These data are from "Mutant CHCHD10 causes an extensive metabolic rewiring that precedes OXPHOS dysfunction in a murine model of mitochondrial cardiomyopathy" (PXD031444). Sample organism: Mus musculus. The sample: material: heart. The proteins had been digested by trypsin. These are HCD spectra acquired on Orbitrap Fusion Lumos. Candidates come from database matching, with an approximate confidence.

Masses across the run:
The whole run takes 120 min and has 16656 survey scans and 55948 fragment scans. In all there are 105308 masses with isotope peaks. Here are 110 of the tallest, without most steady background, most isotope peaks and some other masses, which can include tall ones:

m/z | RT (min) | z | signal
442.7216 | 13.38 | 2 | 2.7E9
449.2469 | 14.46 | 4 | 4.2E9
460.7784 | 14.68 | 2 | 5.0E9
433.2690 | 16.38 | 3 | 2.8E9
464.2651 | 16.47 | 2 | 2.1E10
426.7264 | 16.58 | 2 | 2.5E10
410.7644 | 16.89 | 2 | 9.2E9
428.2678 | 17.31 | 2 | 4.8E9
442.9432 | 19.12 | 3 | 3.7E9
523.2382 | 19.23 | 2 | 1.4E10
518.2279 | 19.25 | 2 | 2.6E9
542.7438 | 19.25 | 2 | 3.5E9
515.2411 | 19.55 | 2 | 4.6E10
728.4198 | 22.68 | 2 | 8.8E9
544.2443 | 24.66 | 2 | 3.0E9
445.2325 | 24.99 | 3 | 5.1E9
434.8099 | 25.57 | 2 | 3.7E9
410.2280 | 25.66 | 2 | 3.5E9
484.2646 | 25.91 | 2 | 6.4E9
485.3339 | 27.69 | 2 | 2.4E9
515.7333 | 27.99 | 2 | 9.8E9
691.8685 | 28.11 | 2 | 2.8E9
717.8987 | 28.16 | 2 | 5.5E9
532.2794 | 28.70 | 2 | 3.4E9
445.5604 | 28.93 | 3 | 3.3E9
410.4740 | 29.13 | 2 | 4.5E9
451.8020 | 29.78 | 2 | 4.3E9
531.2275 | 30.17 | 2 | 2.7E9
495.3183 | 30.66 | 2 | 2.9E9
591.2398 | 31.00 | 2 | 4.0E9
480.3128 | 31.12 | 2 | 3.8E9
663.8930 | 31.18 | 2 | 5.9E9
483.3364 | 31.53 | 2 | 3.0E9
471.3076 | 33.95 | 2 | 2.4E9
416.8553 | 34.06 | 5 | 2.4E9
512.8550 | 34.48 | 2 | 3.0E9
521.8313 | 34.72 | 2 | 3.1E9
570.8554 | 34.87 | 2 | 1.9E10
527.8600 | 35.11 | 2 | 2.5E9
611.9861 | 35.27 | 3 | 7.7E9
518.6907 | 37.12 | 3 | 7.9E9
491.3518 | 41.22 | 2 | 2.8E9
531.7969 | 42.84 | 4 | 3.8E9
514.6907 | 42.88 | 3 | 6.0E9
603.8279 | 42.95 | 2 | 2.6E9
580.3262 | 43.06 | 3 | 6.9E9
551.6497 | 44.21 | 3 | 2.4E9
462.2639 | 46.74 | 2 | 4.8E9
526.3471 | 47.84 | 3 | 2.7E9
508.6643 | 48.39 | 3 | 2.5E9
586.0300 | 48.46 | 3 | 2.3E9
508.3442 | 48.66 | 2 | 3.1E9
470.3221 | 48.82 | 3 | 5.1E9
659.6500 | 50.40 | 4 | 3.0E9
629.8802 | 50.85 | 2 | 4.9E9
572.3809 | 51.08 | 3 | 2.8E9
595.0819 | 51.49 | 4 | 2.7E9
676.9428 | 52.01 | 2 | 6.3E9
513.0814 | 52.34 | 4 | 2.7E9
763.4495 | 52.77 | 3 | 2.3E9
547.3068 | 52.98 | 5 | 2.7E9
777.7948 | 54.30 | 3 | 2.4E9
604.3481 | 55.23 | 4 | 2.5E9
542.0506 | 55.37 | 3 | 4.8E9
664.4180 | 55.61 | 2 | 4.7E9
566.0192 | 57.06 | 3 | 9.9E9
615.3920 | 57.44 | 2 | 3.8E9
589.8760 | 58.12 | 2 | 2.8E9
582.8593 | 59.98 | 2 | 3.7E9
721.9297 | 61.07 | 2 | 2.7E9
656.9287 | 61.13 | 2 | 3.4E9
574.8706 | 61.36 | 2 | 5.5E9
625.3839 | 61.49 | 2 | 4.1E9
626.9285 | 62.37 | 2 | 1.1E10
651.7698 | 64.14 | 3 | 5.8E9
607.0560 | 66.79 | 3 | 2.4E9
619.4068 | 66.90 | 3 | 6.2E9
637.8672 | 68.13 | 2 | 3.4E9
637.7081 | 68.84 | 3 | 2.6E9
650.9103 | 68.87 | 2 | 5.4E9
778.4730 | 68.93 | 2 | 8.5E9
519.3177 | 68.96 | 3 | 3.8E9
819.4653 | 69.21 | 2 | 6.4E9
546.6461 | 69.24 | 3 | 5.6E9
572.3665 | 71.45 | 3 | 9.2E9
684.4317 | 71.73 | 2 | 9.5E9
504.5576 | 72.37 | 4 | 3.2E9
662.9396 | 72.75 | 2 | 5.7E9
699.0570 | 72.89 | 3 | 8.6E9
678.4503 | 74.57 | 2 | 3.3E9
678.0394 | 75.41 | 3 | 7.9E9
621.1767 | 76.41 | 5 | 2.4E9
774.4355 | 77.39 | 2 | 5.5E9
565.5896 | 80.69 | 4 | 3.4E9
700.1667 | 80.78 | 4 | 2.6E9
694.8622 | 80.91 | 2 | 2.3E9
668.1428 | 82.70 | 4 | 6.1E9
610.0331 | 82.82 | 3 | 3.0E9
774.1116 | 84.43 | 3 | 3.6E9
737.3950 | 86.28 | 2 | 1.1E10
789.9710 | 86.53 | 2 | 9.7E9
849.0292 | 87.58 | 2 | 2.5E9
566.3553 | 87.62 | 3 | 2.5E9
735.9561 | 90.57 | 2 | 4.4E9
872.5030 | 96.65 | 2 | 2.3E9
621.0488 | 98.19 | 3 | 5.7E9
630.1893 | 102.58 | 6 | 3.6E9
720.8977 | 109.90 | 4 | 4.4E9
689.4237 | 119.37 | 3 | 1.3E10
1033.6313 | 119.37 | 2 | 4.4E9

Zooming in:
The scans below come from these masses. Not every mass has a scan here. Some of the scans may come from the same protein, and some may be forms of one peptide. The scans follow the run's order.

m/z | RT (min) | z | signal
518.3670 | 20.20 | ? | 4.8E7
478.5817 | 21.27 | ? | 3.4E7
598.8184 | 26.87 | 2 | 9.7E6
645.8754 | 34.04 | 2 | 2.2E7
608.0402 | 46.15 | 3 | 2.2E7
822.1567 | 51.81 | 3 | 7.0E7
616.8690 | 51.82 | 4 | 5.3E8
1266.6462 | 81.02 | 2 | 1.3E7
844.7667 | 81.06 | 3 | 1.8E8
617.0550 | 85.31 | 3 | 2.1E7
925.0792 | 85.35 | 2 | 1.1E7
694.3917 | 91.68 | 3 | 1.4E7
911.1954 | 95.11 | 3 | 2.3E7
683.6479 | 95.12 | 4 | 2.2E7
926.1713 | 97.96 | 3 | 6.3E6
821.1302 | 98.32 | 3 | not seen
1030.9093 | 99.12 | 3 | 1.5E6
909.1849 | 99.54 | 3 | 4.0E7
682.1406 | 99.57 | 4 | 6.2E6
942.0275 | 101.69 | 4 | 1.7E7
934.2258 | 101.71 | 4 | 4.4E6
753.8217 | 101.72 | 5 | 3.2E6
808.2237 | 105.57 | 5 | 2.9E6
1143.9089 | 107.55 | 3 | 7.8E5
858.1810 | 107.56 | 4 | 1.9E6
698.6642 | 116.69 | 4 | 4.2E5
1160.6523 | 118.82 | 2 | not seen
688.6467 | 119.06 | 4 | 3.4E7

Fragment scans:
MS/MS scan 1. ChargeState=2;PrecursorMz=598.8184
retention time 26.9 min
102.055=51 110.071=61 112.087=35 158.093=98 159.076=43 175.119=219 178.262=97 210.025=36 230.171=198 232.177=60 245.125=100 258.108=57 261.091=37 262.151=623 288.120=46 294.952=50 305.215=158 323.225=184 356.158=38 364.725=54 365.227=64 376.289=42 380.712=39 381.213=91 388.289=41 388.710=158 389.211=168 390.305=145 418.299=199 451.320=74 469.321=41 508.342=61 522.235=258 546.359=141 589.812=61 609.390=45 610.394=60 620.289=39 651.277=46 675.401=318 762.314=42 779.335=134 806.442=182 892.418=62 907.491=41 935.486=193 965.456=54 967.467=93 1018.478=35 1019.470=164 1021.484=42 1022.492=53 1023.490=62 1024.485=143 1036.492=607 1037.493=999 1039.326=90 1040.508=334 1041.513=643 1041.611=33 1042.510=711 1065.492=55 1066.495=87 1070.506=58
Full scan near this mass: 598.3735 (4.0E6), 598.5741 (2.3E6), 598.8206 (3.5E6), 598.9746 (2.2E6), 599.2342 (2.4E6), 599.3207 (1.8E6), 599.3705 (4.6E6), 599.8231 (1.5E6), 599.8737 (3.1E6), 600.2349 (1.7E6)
Top hit: (tmtpro)-IQEMESR (99%)
Protein: Protein NipSnap homolog 2 (Nipsnap2, O55126)
Fragment matches: y1 = 175.119, y2 = 262.151, y4 = 522.235, y5 = 651.277, y6 = 779.335, b1 = 418.299, b2 = 546.359, b3 = 675.401, b4 = 806.442, b5 = 935.486, y1-NH3 = 158.093, y2-NH3 = 245.125, y6-NH3 = 762.314, a1 = 390.305, a5 = 907.491, precursor-H2O++ = 589.812, E immonium = 102.055, R-NH3 immonium = 112.087, tag ion = 305.215

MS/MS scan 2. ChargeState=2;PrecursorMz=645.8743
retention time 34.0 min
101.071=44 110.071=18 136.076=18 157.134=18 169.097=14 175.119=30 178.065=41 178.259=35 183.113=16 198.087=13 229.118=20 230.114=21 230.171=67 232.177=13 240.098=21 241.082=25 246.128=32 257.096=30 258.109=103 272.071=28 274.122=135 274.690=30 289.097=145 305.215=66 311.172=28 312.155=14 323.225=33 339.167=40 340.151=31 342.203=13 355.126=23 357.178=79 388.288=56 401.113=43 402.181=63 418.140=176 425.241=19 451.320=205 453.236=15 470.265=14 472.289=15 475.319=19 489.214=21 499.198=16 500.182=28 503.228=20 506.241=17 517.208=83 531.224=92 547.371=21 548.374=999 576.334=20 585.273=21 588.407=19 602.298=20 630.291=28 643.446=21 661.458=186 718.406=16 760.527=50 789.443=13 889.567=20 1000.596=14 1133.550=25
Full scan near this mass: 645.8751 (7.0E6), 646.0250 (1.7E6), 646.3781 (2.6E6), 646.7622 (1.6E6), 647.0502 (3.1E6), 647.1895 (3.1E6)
Top hit: IC(cam)QEVLPK(tmtpro) (99%)
Protein: Protein NipSnap homolog 2 (Nipsnap2, O55126)
Fragment matches: y1 = 451.320, y2 = 548.374, y3 = 661.458, y4 = 760.527, y5 = 889.567, b2 = 274.122, b3 = 402.181, b4 = 531.224, b5 = 630.291, y3-H2O = 643.446, y6-NH3 = 1000.596, a2 = 246.128, a4 = 503.228, a5 = 602.298, internal-EV = 229.118, internal-QE-CO = 230.114, internal-QE-H2O = 240.098, internal-QE = 258.109, internal-C(cam)Q = 289.097, internal-QEV-H2O = 339.167, internal-EVL = 342.203, internal-QEV = 357.178, internal-C(cam)QE = 418.140, internal-QEVL = 470.265, internal-C(cam)QEV = 517.208, Q immonium = 101.071, tag ion = 305.215

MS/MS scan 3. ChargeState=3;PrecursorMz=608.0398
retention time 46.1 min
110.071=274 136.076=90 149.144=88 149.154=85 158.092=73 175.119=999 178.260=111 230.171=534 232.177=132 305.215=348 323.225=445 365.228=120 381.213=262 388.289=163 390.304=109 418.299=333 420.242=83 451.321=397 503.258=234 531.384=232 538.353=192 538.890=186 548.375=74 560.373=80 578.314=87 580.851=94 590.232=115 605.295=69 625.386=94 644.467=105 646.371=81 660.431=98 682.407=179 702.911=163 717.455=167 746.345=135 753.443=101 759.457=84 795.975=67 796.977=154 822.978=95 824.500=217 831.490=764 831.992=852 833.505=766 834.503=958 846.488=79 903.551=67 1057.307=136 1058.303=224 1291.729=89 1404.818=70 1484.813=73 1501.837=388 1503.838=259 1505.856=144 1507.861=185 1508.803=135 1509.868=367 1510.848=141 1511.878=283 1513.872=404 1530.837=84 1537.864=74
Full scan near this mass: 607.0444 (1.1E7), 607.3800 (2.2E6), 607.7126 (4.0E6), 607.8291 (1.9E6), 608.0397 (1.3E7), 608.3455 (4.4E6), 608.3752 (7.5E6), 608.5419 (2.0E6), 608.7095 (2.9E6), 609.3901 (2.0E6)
Top hit: (tmtpro)-LILK(tmtpro)NENVDR (99%)
Protein: Outer mitochondrial transmembrane helix translocase (Atad1, Q9D5T0)
Fragment matches: y1 = 175.119, y4 = 503.258, y6 = 746.345, y8 = 1291.729, y8++ = 646.371, y9 = 1404.818, y9++ = 702.911, b1 = 418.299, b2 = 531.384, b3 = 644.467, b4++ = 538.890, b6++ = 660.431, b7++ = 717.455, b9++ = 824.500, y1-NH3 = 158.092, a1 = 390.304, tag ion = 305.215

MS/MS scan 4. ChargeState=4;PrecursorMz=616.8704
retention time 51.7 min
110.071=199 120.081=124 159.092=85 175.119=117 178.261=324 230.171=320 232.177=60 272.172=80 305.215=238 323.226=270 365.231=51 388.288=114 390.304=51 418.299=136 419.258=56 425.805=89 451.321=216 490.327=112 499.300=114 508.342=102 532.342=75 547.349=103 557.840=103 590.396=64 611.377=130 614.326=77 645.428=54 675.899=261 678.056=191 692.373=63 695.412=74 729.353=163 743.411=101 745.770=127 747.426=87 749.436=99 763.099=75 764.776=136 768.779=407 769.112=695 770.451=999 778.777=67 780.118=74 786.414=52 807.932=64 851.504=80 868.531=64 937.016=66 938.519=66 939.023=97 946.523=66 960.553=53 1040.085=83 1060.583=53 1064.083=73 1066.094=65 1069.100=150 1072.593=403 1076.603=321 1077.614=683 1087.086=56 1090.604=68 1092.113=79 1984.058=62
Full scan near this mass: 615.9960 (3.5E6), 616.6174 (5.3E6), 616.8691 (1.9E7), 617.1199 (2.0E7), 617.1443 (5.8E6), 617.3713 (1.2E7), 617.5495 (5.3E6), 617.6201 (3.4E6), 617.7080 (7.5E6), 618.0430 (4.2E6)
Top hit: (tmtpro)-LK(tmtpro)ENQEFVNFRK(tmtpro) (99%)
Protein: Protein NipSnap homolog 2 (Nipsnap2, O55126)
Fragment matches: y1 = 451.321, y4 = 868.531, y6++ = 557.840, y9++ = 743.411, y10++ = 807.932, b1 = 418.299, b2++ = 425.805, b3++ = 490.327, b4++ = 547.349, b5++ = 611.377, b6++ = 675.899, b7++ = 749.436, y2-NH3 = 590.396, y4-NH3 = 851.504, a1 = 390.304, F immonium = 120.081, tag ion = 305.215

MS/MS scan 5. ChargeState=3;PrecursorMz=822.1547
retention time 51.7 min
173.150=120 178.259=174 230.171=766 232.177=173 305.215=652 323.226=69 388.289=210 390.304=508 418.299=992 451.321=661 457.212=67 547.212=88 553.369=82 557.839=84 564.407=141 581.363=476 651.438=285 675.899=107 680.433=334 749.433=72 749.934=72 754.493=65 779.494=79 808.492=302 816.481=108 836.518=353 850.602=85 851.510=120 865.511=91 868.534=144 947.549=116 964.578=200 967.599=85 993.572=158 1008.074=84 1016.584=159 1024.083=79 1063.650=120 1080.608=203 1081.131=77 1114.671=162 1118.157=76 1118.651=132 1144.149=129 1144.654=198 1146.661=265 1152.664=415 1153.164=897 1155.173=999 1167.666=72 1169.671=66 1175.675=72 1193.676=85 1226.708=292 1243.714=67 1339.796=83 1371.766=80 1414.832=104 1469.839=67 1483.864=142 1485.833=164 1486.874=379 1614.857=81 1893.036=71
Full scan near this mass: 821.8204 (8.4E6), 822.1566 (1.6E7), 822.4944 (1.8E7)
The same neutral mass as scan 4, at another charge and at about the same time. Recurring here: that scan's b1, b6++, b7++, y1, y4 and y6++.
Top hit: (tmtpro)-LK(tmtpro)ENQEFVNFRK(tmtpro) (99%)
Protein: Protein NipSnap homolog 2 (Nipsnap2, O55126)
Fragment matches: y1 = 451.321, y3 = 754.493, y4 = 868.534, y5 = 967.599, y6 = 1114.671, y6++ = 557.839, y7 = 1243.714, y8 = 1371.766, y10 = 1614.857, y11++ = 1024.083, b1 = 418.299, b2 = 850.602, b6++ = 675.899, b7++ = 749.433, y4-NH3 = 851.510, a1 = 390.304, precursor-NH3+++ = 816.481, tag ion = 305.215, b7++ iso1 = 749.934
Probable co-eluting peptide: (tmtpro)-IYVQGQSLK(tmtpro) (2+), giving y2 = 564.407, b2 = 581.363, y3 = 651.438, b3 = 680.433, y4 = 779.494, b4 = 808.492, y5 = 836.518, b5 = 865.511, y6 = 964.578, b6 = 993.572, y7 = 1063.650, b7 = 1080.608, y8 = 1226.708

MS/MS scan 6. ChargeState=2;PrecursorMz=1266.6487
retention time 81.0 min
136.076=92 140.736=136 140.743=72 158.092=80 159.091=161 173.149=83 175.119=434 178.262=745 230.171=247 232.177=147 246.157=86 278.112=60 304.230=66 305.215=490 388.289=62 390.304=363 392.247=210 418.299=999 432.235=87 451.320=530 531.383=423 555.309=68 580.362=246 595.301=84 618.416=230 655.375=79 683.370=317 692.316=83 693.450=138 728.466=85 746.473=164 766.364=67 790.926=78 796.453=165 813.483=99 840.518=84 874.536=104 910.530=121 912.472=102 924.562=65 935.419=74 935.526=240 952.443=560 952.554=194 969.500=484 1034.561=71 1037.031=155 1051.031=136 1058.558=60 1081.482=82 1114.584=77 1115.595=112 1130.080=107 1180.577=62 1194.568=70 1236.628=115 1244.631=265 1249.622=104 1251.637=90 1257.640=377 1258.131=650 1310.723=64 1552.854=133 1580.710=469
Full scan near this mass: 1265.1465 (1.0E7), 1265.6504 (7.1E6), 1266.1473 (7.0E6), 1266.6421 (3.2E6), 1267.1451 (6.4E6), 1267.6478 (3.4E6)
Top hit: (tmtpro)-SYQLRPGTMIEWGNYWAR (99%)
Protein: Protein NipSnap homolog 2 (Nipsnap2, O55126)
Fragment matches: y1 = 175.119, y2 = 246.157, y3 = 432.235, y4 = 595.301, y6 = 766.364, y7 = 952.443, y8 = 1081.482, y9 = 1194.568, b1 = 392.247, b2 = 555.309, b3 = 683.370, b4 = 796.453, b5 = 952.554, b11++ = 790.926, b13++ = 912.472, b14++ = 969.500, b15++ = 1051.031, y1-NH3 = 158.092, y5-NH3 = 692.316, y7-NH3 = 935.419, b5-NH3 = 935.526, a3 = 655.375, a5 = 924.562, precursor-H2O++ = 1257.640, precursor-NH3++ = 1258.131, internal-NY = 278.112, Y immonium = 136.076, W immonium = 159.091, tag ion = 305.215
Probable co-eluting peptide: (tmtpro)-LLSQQC(cam)SYMGGC(cam)FLEK(tmtpro) (2+), giving y1 = 451.320, b2 = 531.383, y2 = 580.362, b3 = 618.416, y3 = 693.450, b4 = 746.473, y4 = 840.518, b5 = 874.536, b6 = 1034.561, y7 = 1114.584

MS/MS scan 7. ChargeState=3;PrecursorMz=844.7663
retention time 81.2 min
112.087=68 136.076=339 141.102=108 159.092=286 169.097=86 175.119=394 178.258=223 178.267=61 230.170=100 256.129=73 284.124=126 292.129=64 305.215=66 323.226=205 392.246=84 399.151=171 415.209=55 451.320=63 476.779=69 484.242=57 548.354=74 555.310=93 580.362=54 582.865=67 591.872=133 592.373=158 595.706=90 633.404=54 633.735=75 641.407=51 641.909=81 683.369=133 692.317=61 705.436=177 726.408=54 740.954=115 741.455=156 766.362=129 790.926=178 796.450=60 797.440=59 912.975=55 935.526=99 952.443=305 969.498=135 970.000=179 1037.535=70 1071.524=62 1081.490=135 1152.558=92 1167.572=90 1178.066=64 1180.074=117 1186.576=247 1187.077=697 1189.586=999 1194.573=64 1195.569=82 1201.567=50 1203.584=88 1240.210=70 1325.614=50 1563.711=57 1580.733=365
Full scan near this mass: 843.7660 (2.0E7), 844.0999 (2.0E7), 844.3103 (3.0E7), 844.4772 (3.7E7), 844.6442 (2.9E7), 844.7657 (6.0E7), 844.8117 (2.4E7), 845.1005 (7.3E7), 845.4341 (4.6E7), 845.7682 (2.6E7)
The same neutral mass as scan 6, at another charge and at about the same time. Shared peaks include scan 6's b4, b11++, b14++, y1, y6, y7, y8 and y9.
Top hit: (tmtpro)-SYQLRPGTMIEWGNYWAR (99%)
Protein: Protein NipSnap homolog 2 (Nipsnap2, O55126)
Fragment matches: y1 = 175.119, y6 = 766.362, y7 = 952.443, y8 = 1081.490, y9 = 1194.573, y10 = 1325.614, y13 = 1580.733, b1 = 392.246, b2 = 555.310, b3 = 683.369, b4 = 796.450, b5++ = 476.779, b10++ = 726.408, b11++ = 790.926, b14++ = 969.498, y3-NH3 = 415.209, y5-NH3 = 692.317, y13-NH3 = 1563.711, b5-NH3 = 935.526, internal-PGT = 256.129, R-NH3 immonium = 112.087, Y immonium = 136.076, W immonium = 159.092, tag ion = 305.215, b14++ iso1 = 970.000, y9 iso1 = 1195.569

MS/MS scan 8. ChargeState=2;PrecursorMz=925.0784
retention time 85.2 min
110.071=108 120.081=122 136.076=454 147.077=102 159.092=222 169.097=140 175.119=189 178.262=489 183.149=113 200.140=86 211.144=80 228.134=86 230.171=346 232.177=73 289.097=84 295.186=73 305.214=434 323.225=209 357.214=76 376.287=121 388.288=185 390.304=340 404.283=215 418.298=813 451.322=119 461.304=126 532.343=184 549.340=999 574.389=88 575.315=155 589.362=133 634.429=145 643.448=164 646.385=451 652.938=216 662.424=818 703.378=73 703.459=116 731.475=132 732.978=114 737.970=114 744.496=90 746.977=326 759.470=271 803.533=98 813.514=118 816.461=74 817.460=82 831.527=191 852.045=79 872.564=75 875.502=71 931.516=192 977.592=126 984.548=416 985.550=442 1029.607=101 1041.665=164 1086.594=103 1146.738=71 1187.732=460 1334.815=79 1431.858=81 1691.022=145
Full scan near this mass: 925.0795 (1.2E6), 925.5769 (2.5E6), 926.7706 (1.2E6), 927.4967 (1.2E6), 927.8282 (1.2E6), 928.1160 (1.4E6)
Top hit: (tmtpro)-IMIPLK(tmtpro)TSPLQ (99%)
Protein: Protein NipSnap homolog 2 (Nipsnap2, O55126)
Fragment matches: y1 = 147.077, y3 = 357.214, y6 = 977.592, y8 = 1187.732, y10 = 1431.858, b1 = 418.298, b2 = 549.340, b3 = 662.424, b4 = 759.470, b5 = 872.564, b6++ = 652.938, b7++ = 703.459, b8++ = 746.977, b10++ = 852.045, b8-H2O++ = 737.970, a1 = 390.304, a3 = 634.429, internal-PLK(tmtpro) = 643.448, internal-PLK(tmtpro)T = 744.496, internal-PLK(tmtpro)TS = 831.527, tag ion = 305.214

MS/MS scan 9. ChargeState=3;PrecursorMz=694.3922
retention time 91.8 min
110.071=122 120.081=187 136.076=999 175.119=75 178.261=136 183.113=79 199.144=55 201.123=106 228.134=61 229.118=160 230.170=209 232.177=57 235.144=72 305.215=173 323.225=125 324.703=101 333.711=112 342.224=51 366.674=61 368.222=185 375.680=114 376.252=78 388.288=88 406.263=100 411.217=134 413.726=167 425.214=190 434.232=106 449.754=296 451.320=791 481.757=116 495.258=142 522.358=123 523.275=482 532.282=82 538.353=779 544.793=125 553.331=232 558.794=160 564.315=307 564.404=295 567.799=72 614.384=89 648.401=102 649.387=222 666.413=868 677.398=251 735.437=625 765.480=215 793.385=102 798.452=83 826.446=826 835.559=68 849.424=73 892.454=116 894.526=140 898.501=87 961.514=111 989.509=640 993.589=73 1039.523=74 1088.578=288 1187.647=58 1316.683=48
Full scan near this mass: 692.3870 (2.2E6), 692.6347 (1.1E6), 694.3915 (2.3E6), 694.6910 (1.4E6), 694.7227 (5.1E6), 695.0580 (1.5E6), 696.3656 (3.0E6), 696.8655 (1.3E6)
Top hit: (tmtpro)-TFLC(cam)YVVEVQSK(tmtpro) (99%)
Protein: C->U-editing enzyme APOBEC-2 (Apobec2, Q9WV35)
Fragment matches: y1 = 451.320, y2 = 538.353, y3++ = 333.711, y4 = 765.480, y5 = 894.526, y6 = 993.589, b1 = 406.263, b2 = 553.331, b3 = 666.413, b4 = 826.446, b5 = 989.509, b6 = 1088.578, b7 = 1187.647, b8 = 1316.683, y3-NH3 = 649.387, y3-H2O++ = 324.703, b3-H2O = 648.401, a4 = 798.452, a5 = 961.514, internal-VV = 199.144, internal-VE-CO = 201.123, internal-VQ = 228.134, internal-VE = 229.118, F immonium = 120.081, Y immonium = 136.076, tag ion = 305.215

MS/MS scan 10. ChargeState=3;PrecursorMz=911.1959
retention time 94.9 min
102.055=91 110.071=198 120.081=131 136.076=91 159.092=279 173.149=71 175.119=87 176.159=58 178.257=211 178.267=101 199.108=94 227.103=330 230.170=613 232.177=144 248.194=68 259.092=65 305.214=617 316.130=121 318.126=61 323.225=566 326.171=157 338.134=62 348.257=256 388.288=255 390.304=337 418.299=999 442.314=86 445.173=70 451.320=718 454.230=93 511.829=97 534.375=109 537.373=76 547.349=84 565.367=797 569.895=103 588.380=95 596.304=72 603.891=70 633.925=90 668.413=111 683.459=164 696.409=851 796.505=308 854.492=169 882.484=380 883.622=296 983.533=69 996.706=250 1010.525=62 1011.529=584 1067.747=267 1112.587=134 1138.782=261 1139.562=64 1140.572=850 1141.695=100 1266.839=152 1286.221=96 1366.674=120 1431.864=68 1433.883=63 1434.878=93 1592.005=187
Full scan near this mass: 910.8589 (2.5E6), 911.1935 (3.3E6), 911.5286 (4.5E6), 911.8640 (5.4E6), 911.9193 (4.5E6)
Top hit: (tmtpro)-LFMWEEPEVQAALK(tmtpro)K(tmtpro) (99%)
Protein: C->U-editing enzyme APOBEC-2 (Apobec2, Q9WV35)
Fragment matches: y1 = 451.320, y2 = 883.622, y2++ = 442.314, y3 = 996.706, y4 = 1067.747, y4++ = 534.375, y5 = 1138.782, y5++ = 569.895, y6 = 1266.839, y6++ = 633.925, y7++ = 683.459, y9 = 1592.005, y9++ = 796.505, b1 = 418.299, b2 = 565.367, b3 = 696.409, b4 = 882.484, b5 = 1011.529, b6 = 1140.572, b8 = 1366.674, a1 = 390.304, a2 = 537.373, a3 = 668.413, a4 = 854.492, a5 = 983.533, internal-EP-CO = 199.108, internal-EP = 227.103, internal-EE = 259.092, internal-WE = 316.130, internal-MW = 318.126, internal-PEV = 326.171, internal-WEE = 445.173, internal-PEVQ = 454.230, internal-PEVQAA = 596.304, E immonium = 102.055, F immonium = 120.081, W immonium = 159.092, tag ion = 305.214

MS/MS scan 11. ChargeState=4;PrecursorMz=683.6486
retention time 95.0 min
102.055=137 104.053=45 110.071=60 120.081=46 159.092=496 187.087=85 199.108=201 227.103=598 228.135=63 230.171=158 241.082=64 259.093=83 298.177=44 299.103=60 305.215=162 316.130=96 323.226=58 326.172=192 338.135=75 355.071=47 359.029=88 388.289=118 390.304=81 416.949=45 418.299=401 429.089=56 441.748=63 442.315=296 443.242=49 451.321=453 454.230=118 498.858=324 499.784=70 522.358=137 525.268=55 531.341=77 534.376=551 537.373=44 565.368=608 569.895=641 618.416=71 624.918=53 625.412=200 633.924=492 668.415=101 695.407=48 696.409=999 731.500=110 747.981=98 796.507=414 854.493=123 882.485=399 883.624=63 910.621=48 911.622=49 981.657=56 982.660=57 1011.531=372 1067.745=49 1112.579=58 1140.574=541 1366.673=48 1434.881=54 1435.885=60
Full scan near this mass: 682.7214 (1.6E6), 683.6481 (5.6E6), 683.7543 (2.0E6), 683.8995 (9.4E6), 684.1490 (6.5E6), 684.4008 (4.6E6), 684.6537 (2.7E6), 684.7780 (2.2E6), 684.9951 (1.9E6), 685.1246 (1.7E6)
Same neutral mass as scan 10, at another charge and at about the same time. Recurring here: scan 10's y1, y2, y2++, y4, y4++, y5++, y6++ and y9++.
Top hit: (tmtpro)-LFMWEEPEVQAALK(tmtpro)K(tmtpro) (99%)
Protein: C->U-editing enzyme APOBEC-2 (Apobec2, Q9WV35)
Fragment matches: y1 = 451.321, y2 = 883.624, y2++ = 442.315, y3++ = 498.858, y4 = 1067.745, y4++ = 534.376, y5++ = 569.895, y6++ = 633.924, y8++ = 747.981, y9++ = 796.507, y9+++ = 531.341, b1 = 418.299, b2 = 565.368, b3 = 696.409, b4 = 882.485, b5 = 1011.531, b6 = 1140.574, b8 = 1366.673, y6-NH3++ = 625.412, a1 = 390.304, a2 = 537.373, a3 = 668.415, a4 = 854.493, a6 = 1112.579, internal-EP-CO = 199.108, internal-EP = 227.103, internal-VQ = 228.135, internal-EE-H2O = 241.082, internal-EE = 259.093, internal-WE = 316.130, internal-PEV = 326.172, internal-PEVQ = 454.230, internal-PEVQA = 525.268, E immonium = 102.055, M immonium = 104.053, F immonium = 120.081, W immonium = 159.092, tag ion = 305.215

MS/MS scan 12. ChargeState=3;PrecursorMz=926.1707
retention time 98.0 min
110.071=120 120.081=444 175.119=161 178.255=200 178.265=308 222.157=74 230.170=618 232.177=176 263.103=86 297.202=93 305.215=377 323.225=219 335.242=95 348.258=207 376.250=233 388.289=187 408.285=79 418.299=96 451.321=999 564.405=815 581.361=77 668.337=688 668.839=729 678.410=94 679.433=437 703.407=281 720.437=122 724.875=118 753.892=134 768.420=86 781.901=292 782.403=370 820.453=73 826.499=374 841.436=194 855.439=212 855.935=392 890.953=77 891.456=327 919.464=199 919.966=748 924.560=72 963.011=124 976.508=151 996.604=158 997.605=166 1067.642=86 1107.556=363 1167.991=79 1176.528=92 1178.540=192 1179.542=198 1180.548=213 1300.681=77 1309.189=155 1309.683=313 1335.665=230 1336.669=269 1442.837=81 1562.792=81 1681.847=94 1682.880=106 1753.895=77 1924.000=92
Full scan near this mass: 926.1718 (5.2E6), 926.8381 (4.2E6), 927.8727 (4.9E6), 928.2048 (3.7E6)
Top hit: (tmtpro)-ATSRPGC(cam)SVDLGGFAGLFDLK(tmtpro) (99%)
Protein: Trifunctional purine biosynthetic protein adenosine-3 (Gart, Q64737)
Fragment matches: y1 = 451.321, y2 = 564.405, y3 = 679.433, y4 = 826.499, y6 = 996.604, y7 = 1067.642, b1 = 376.250, b4 = 720.437, b10 = 1335.665, b10++ = 668.337, b11++ = 724.875, b13 = 1562.792, b13++ = 781.901, b14++ = 855.439, b15++ = 890.953, b16++ = 919.464, b4-NH3 = 703.407, a1 = 348.258, internal-FD = 263.103, F immonium = 120.081, tag ion = 305.215, b10++ iso1 = 668.839, b13++ iso1 = 782.403, b14++ iso1 = 855.935, y6 iso1 = 997.605, b10 iso1 = 1336.669

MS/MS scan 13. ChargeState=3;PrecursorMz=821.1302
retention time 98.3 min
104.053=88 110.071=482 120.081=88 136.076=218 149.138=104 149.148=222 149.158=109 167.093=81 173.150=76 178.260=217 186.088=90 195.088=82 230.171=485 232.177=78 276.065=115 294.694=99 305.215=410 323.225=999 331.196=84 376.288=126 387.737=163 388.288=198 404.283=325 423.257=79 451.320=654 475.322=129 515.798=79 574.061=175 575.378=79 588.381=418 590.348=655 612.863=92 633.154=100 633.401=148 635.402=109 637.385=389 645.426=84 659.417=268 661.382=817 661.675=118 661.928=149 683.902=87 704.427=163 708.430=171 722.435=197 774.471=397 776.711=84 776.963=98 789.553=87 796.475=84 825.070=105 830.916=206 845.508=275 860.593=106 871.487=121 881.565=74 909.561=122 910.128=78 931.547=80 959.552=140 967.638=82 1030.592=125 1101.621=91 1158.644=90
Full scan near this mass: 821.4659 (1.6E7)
Top hit: not identified

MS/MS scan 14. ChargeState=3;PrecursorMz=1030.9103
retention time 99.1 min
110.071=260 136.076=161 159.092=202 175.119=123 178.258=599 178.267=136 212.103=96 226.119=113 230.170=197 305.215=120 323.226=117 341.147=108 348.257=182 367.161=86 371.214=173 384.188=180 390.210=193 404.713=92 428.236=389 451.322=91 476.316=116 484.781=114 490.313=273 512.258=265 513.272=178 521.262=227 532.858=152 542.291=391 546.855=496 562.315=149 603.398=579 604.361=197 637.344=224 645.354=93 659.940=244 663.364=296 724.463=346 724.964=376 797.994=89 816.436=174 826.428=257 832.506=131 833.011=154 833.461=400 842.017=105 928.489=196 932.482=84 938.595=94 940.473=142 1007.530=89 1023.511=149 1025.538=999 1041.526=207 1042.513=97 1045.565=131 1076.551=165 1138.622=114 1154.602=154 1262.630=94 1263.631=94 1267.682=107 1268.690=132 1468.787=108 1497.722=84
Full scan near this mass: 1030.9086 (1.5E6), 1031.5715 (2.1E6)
Top hit: (tmtpro)-K(tmtpro)NQLLLEFSFWNEPVPRPGPN (99%)
Protein: Protein NipSnap homolog 2 (Nipsnap2, O55126)
Fragment matches: y4 = 384.188, y6 = 637.344, y8 = 833.461, y10 = 1076.551, y11 = 1262.630, b3++ = 490.313, b4++ = 546.855, b5++ = 603.398, b6++ = 659.940, b7++ = 724.463, b8++ = 797.994, y2-H2O = 212.103, y4-NH3 = 367.161, y8-NH3 = 816.436, b9-H2O++ = 832.506, internal-NEP = 341.147, internal-PVPRPG = 604.361, W immonium = 159.092, tag ion = 305.215, b7++ iso1 = 724.964, b9-H2O++ iso1 = 833.011, y11 iso1 = 1263.631

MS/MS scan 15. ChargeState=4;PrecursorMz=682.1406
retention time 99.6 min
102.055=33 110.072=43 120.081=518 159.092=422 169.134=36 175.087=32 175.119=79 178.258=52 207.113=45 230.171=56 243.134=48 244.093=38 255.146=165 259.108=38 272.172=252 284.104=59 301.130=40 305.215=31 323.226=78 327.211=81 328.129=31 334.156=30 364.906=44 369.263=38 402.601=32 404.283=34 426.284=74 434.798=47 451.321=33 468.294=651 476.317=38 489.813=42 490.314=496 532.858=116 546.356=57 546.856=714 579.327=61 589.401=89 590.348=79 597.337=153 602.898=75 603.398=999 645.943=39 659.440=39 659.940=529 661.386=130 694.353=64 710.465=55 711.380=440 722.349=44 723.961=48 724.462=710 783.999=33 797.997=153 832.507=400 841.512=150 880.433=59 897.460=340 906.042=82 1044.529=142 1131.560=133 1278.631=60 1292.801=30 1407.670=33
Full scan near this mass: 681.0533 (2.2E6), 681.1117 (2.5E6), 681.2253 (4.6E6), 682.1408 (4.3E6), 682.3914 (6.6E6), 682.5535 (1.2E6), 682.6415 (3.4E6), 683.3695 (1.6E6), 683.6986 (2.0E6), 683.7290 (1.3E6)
Against scan 14, the neutral mass is about 365.18 Da lighter. The peaks in common include scan 14's b3++, b4++, b5++, b6++, b7++ and b8++. Shifted by that mass: scan 14's y6 to 272.172 (y2 here), y8 to 468.294 (y4 here), y10 to 711.380 (y6 here), y11 to 897.460 (y7 here).
Top hit: (tmtpro)-K(tmtpro)NQLLLEFSFWNEPVPR (99%)
Protein: Protein NipSnap homolog 2 (Nipsnap2, O55126)
Fragment matches: y1 = 175.119, y2 = 272.172, y4 = 468.294, y5 = 597.337, y6 = 711.380, y7 = 897.460, y8 = 1044.529, y9 = 1131.560, y10 = 1278.631, y11 = 1407.670, b1++ = 369.263, b2++ = 426.284, b3++ = 490.314, b4++ = 546.856, b5++ = 603.398, b6++ = 659.940, b7++ = 724.462, b8++ = 797.997, b9++ = 841.512, y2-NH3 = 255.146, y5-H2O = 579.327, y6-NH3 = 694.353, y7-NH3 = 880.433, b9-H2O++ = 832.507, b10-H2O++ = 906.042, internal-LE = 243.134, internal-NE = 244.093, internal-WN = 301.130, internal-FW = 334.156, E immonium = 102.055, F immonium = 120.081, W immonium = 159.092, tag ion = 305.215

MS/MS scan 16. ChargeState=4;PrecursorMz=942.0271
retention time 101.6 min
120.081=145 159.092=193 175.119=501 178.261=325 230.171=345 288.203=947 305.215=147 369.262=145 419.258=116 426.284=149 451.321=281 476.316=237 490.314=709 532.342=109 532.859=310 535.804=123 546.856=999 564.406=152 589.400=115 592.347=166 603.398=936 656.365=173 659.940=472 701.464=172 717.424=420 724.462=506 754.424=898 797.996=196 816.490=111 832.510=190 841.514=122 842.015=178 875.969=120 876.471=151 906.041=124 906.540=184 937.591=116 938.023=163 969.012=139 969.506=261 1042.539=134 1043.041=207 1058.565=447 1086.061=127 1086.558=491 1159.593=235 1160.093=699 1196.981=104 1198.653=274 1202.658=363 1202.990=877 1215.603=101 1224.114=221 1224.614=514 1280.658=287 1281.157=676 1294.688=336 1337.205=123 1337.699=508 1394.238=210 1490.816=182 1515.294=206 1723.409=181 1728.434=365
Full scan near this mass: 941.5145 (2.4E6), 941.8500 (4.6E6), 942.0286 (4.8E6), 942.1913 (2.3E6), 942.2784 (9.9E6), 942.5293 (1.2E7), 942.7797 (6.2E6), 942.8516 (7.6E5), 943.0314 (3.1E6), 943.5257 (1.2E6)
Relative to scan 14, this peptide measures about 674.37 Da heavier. The peaks in common include that scan's b3++, b4++, b5++, b6++, b7++ and b8++. Moved by the same mass: that scan's y4 to 1058.565 (y9 here).
Top hit: (tmtpro)-K(tmtpro)NQLLLEFSFWNEPVPRPGPNIYELR (99%)
Protein: Protein NipSnap homolog 2 (Nipsnap2, O55126)
Fragment matches: y1 = 175.119, y2 = 288.203, y9 = 1058.565, y11++ = 656.365, y13++ = 754.424, y15++ = 875.969, y16++ = 969.012, y17++ = 1042.539, y18++ = 1086.061, y19++ = 1159.593, y20++ = 1224.114, y21++ = 1280.658, y22++ = 1337.205, b1++ = 369.262, b2++ = 426.284, b3++ = 490.314, b4++ = 546.856, b5++ = 603.398, b6++ = 659.940, b7++ = 724.462, b8++ = 797.996, b9++ = 841.514, y11-NH3 = 1294.688, y13-NH3 = 1490.816, y20-NH3++ = 1215.603, b9-H2O++ = 832.510, b10-H2O++ = 906.041, b10-NH3++ = 906.540, F immonium = 120.081, W immonium = 159.092, tag ion = 305.215, b9++ iso1 = 842.015, y15++ iso1 = 876.471, y16++ iso1 = 969.506, y17++ iso1 = 1043.041, y20++ iso1 = 1224.614, y21++ iso1 = 1281.157

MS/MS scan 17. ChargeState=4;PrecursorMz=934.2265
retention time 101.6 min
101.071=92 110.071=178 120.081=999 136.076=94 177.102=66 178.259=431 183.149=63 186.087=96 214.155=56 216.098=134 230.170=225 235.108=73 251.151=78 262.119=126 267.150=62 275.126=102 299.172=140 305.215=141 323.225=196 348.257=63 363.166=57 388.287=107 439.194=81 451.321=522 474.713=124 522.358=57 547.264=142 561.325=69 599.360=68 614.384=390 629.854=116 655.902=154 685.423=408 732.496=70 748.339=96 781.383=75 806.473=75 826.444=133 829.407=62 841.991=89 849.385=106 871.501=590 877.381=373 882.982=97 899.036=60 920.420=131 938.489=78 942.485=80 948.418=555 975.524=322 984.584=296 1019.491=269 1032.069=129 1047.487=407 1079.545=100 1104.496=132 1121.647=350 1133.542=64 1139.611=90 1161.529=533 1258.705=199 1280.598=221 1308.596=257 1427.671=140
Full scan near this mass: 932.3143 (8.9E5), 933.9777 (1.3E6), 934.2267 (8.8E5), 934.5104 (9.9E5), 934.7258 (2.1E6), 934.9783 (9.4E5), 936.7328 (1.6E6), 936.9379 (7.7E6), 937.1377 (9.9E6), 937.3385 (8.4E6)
Top hit: (tmtpro)-QDSNEAVGGFFSQIGQLYMVHHLWAYK(tmtpro) (90%)
Protein: a variant or close relative of Protein NipSnap homolog 2 (Nipsnap2, O55126)
Fragment matches: y1 = 451.321, y2 = 614.384, y3 = 685.423, y4 = 871.501, y5 = 984.584, y6 = 1121.647, y6++ = 561.325, y7 = 1258.705, y7++ = 629.854, y10++ = 826.444, y11++ = 882.982, y13++ = 975.524, y14++ = 1032.069, y16++ = 1139.611, y12-NH3++ = 938.489, internal-GQ = 186.087, internal-SQ = 216.098, internal-FS = 235.108, internal-HL = 251.151, internal-GGF = 262.119, internal-HH = 275.126, internal-QIG = 299.172, internal-FSQ = 363.166, Q immonium = 101.071, H immonium = 110.071, F immonium = 120.081, Y immonium = 136.076, tag ion = 305.215

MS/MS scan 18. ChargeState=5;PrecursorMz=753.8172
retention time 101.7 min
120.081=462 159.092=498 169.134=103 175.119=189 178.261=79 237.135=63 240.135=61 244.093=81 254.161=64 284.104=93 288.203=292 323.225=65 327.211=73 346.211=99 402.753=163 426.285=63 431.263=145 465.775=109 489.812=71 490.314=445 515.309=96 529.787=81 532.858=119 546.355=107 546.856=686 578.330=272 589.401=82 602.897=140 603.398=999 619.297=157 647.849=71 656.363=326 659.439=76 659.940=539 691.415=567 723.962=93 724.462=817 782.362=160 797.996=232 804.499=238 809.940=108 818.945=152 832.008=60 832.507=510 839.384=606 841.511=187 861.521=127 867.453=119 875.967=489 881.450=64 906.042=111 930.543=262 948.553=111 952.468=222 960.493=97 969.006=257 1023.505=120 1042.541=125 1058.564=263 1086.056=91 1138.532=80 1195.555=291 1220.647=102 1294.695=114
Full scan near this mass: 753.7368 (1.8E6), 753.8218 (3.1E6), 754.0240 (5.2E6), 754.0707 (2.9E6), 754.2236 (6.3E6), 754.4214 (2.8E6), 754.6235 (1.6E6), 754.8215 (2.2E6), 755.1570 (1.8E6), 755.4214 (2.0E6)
The same neutral mass as scan 16, at another charge and at about the same time. The peaks in common include scan 16's y1, y2, y9, y11++, y15++, y16++, y17++ and y18++.
Top hit: (tmtpro)-K(tmtpro)NQLLLEFSFWNEPVPRPGPNIYELR (90%)
Protein: Protein NipSnap homolog 2 (Nipsnap2, O55126)
Fragment matches: y1 = 175.119, y2 = 288.203, y9 = 1058.564, y9++ = 529.787, y11++ = 656.363, y14++ = 818.945, y15++ = 875.967, y16++ = 969.006, y17++ = 1042.541, y18++ = 1086.056, b2++ = 426.285, b3++ = 490.314, b4++ = 546.856, b5++ = 603.398, b6++ = 659.940, b7++ = 724.462, b8++ = 797.996, b9++ = 841.511, y11-NH3 = 1294.695, y11-NH3++ = 647.849, y14-H2O++ = 809.940, y15-NH3++ = 867.453, y16-NH3++ = 960.493, b9-H2O++ = 832.507, b10-H2O++ = 906.042, internal-NE = 244.093, internal-PR = 254.161, F immonium = 120.081, W immonium = 159.092

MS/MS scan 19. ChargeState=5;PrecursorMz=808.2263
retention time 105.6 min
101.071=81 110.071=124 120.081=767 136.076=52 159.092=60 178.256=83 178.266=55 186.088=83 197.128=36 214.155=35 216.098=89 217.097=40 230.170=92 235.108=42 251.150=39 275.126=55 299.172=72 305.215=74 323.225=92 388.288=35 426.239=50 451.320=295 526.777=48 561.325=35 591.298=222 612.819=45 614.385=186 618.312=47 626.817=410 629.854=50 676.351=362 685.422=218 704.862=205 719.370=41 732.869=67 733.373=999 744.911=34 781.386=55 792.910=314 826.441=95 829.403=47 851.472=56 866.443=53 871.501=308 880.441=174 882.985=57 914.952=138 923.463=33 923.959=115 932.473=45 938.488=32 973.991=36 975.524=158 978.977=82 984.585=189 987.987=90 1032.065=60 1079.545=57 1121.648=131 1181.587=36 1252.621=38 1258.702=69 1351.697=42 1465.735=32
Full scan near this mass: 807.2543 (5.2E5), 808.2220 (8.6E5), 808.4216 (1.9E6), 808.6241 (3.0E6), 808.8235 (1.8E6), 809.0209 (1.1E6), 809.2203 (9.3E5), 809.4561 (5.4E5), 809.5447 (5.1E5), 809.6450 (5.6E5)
Relative to scan 17, this peptide measures about 303.22 Da heavier. The peaks in common include scan 17's y6, y6++, y7, y7++, y10++, y11++, y13++ and y14++.
Top hit: (tmtpro)-FRQDSNEAVGGFFSQIGQLYMVHHLWAYK(tmtpro) (99%)
Protein: a variant or close relative of Protein NipSnap homolog 2 (Nipsnap2, O55126)
Fragment matches: y1 = 451.320, y2 = 614.385, y3 = 685.422, y4 = 871.501, y5 = 984.585, y6 = 1121.648, y6++ = 561.325, y7 = 1258.702, y7++ = 629.854, y9++ = 744.911, y10++ = 826.441, y11++ = 882.985, y13++ = 975.524, y14++ = 1032.065, b4 = 851.472, b4++ = 426.239, b6++ = 526.777, b7 = 1181.587, b7++ = 591.298, b8 = 1252.621, b8++ = 626.817, b9 = 1351.697, b9++ = 676.351, b10++ = 704.862, b11 = 1465.735, b11++ = 733.373, b13++ = 880.441, b14++ = 923.959, b15++ = 987.987, b14-H2O++ = 914.952, b15-H2O++ = 978.977, internal-GQ = 186.088, internal-SQ = 216.098, internal-FS-H2O = 217.097, internal-FS = 235.108, internal-HL = 251.150, internal-HH = 275.126, internal-QIG = 299.172, Q immonium = 101.071, H immonium = 110.071, F immonium = 120.081, Y immonium = 136.076, W immonium = 159.092, tag ion = 305.215

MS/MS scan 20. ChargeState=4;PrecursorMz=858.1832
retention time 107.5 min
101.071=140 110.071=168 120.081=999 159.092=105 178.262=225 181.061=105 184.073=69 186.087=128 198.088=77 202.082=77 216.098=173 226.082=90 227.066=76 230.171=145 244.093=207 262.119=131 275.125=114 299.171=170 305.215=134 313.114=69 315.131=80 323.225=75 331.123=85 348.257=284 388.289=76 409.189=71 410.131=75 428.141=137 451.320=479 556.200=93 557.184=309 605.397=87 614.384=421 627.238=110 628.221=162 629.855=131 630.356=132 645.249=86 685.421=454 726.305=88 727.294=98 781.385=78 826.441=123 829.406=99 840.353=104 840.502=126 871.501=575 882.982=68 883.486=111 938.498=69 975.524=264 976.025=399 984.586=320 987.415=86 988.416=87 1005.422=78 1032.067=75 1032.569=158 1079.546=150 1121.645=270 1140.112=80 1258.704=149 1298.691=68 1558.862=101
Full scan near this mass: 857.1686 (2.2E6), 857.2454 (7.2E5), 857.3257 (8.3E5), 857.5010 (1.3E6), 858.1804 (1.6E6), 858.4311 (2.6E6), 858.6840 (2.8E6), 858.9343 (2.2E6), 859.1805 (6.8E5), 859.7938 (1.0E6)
Against scan 17, the neutral mass is about 304.17 Da lighter. Recurring here: scan 17's y5, y6, y7, y7++, y10++, y11++, y13++ and y14++.
Top hit: QDSNEAVGGFFSQIGQLYMVHHLWAYK(tmtpro) (99%)
Protein: a variant or close relative of Protein NipSnap homolog 2 (Nipsnap2, O55126)
Fragment matches: y1 = 451.320, y2 = 614.384, y3 = 685.421, y4 = 871.501, y5 = 984.586, y6 = 1121.645, y7 = 1258.704, y7++ = 629.855, y10++ = 826.441, y11++ = 882.982, y13++ = 975.524, y14++ = 1032.067, b2 = 244.093, b3 = 331.123, b6 = 645.249, b10 = 1005.422, y12-NH3++ = 938.498, b2-H2O = 226.082, b2-NH3 = 227.066, b3-H2O = 313.114, b4-NH3 = 428.141, b5-H2O = 556.200, b5-NH3 = 557.184, b6-H2O = 627.238, b6-NH3 = 628.221, b7-H2O = 726.305, b7-NH3 = 727.294, b9-H2O = 840.353, b10-H2O = 987.415, a1 = 101.071, a2 = 216.098, internal-SN-H2O = 184.073, internal-GQ = 186.087, internal-SN = 202.082, internal-GGF = 262.119, internal-HH = 275.125, internal-QIG = 299.171, internal-NEA = 315.131, internal-GGFF = 409.189, H immonium = 110.071, F immonium = 120.081, W immonium = 159.092, tag ion = 305.215, y7++ iso1 = 630.356, y11++ iso1 = 883.486, y13++ iso1 = 976.025, b10-H2O iso1 = 988.416, y14++ iso1 = 1032.569

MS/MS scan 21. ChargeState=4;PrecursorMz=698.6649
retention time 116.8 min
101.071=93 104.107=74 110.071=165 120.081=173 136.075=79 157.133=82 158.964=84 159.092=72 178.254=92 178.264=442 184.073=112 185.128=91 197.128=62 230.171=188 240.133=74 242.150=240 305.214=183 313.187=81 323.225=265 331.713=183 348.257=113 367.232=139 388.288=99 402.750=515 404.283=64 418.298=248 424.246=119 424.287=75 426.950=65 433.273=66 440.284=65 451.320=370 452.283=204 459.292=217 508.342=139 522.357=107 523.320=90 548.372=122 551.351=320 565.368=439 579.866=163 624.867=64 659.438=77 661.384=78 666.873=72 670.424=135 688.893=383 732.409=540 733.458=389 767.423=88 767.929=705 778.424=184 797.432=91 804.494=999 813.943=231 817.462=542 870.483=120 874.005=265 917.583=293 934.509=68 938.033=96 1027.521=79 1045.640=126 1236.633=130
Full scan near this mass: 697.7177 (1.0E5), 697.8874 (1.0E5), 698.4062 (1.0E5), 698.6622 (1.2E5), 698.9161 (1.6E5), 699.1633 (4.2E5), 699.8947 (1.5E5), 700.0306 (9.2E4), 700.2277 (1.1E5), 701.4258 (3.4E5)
Top hit: (tmtpro)-IFPAALQLVASGAVQLREDGK(tmtpro) (99%)
Protein: Trifunctional purine biosynthetic protein adenosine-3 (Gart, Q64737)
Fragment matches: y1 = 451.320, y2 = 508.342, y8++ = 624.867, y10++ = 688.893, y11++ = 732.409, y12++ = 767.929, y13++ = 817.462, y14++ = 874.005, y15++ = 938.033, b1 = 418.298, b2 = 565.368, b4 = 733.458, b5 = 804.494, b6 = 917.583, b7 = 1045.640, internal-AL-CO = 157.133, internal-AL = 185.128, internal-PAA = 240.133, internal-LQ = 242.150, internal-ALQ = 313.187, Q immonium = 101.071, F immonium = 120.081, tag ion = 305.214

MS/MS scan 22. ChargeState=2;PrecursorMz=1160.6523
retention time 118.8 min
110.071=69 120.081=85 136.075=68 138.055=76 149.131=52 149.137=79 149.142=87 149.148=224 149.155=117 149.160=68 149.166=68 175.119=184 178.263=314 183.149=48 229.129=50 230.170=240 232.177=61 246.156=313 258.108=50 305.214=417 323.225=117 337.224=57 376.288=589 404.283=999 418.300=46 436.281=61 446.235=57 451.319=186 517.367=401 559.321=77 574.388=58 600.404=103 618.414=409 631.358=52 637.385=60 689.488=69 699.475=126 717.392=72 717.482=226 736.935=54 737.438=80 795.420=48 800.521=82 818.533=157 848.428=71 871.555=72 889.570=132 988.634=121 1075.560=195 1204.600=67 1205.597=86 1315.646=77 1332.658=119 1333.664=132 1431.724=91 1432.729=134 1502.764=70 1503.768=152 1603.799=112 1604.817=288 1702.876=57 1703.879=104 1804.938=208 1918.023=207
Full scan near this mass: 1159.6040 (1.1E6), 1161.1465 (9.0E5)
Top hit: (tmtpro)-VLTVTAVQENLMSALAEAR (99%)
Protein: Trifunctional purine biosynthetic protein adenosine-3 (Gart, Q64737)
Fragment matches: y1 = 175.119, y2 = 246.156, y4 = 446.235, y5 = 559.321, y7 = 717.392, y8 = 848.428, y10 = 1075.560, y11 = 1204.600, y12 = 1332.658, y13 = 1431.724, y14 = 1502.764, y15 = 1603.799, y16 = 1702.876, b1 = 404.283, b2 = 517.367, b3 = 618.414, b4 = 717.482, b5 = 818.533, b6 = 889.570, b7 = 988.634, y2-NH3 = 229.129, b3-H2O = 600.404, b4-H2O = 699.475, b5-H2O = 800.521, b6-H2O = 871.555, a1 = 376.288, a4 = 689.488, internal-QE = 258.108, tag ion = 305.214, y11 iso1 = 1205.597, y12 iso1 = 1333.664, y13 iso1 = 1432.729, y16 iso1 = 1703.879

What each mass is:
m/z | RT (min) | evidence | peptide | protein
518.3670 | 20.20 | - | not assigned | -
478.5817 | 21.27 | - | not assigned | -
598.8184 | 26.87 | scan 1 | (tmtpro)-IQEMESR | Nipsnap2
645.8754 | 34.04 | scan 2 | IC(cam)QEVLPK(tmtpro) | Nipsnap2
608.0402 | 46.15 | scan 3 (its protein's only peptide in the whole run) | (tmtpro)-LILK(tmtpro)NENVDR | Atad1 (rests on one peptide)
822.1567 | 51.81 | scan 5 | (tmtpro)-LK(tmtpro)ENQEFVNFRK(tmtpro) | Nipsnap2
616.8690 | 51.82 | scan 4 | (tmtpro)-LK(tmtpro)ENQEFVNFRK(tmtpro) | Nipsnap2
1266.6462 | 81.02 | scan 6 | (tmtpro)-SYQLRPGTMIEWGNYWAR | Nipsnap2
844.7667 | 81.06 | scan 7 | (tmtpro)-SYQLRPGTMIEWGNYWAR | Nipsnap2
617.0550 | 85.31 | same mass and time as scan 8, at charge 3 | (tmtpro)-IMIPLK(tmtpro)TSPLQ | Nipsnap2
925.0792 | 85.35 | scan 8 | (tmtpro)-IMIPLK(tmtpro)TSPLQ | Nipsnap2
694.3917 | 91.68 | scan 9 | (tmtpro)-TFLC(cam)YVVEVQSK(tmtpro) | Apobec2
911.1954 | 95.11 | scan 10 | (tmtpro)-LFMWEEPEVQAALK(tmtpro)K(tmtpro) | Apobec2
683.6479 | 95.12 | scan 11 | (tmtpro)-LFMWEEPEVQAALK(tmtpro)K(tmtpro) | Apobec2
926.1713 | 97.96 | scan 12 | (tmtpro)-ATSRPGC(cam)SVDLGGFAGLFDLK(tmtpro) | Gart
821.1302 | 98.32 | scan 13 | not assigned | -
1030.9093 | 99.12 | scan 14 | (tmtpro)-K(tmtpro)NQLLLEFSFWNEPVPRPGPN | Nipsnap2
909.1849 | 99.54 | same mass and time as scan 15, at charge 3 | (tmtpro)-K(tmtpro)NQLLLEFSFWNEPVPR | Nipsnap2
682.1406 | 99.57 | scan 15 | (tmtpro)-K(tmtpro)NQLLLEFSFWNEPVPR | Nipsnap2
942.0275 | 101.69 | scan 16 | (tmtpro)-K(tmtpro)NQLLLEFSFWNEPVPRPGPNIYELR | Nipsnap2
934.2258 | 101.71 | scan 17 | (tmtpro)-QDSNEAVGGFFSQIGQLYMVHHLWAYK(tmtpro) | a variant or close relative of Nipsnap2
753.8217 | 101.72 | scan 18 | (tmtpro)-K(tmtpro)NQLLLEFSFWNEPVPRPGPNIYELR | Nipsnap2
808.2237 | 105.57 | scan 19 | (tmtpro)-FRQDSNEAVGGFFSQIGQLYMVHHLWAYK(tmtpro) | a variant or close relative of Nipsnap2
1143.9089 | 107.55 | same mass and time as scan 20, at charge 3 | QDSNEAVGGFFSQIGQLYMVHHLWAYK(tmtpro) | a variant or close relative of Nipsnap2
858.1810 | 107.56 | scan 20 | QDSNEAVGGFFSQIGQLYMVHHLWAYK(tmtpro) | a variant or close relative of Nipsnap2
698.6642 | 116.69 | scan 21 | (tmtpro)-IFPAALQLVASGAVQLREDGK(tmtpro) | Gart
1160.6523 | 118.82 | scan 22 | (tmtpro)-VLTVTAVQENLMSALAEAR | Gart
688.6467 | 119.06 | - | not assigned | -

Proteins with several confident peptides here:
- Scans 1, 2, 4, 5, 6, 7, 8, 14, 15, 16, 17, 18, 19 and 20: 10 peptides of Protein NipSnap homolog 2 (Nipsnap2, O55126) or of its close relatives.
- Scans 9, 10 and 11: 2 peptides of C->U-editing enzyme APOBEC-2 (Apobec2, Q9WV35). These scans cover residues 68-79 and 154-168 of its 224 residues.
- Scans 12, 21 and 22: 3 peptides of Trifunctional purine biosynthetic protein adenosine-3 (Gart, Q64737). These scans cover residues 386-404, 460-480 and 983-1003 of its 1010 residues.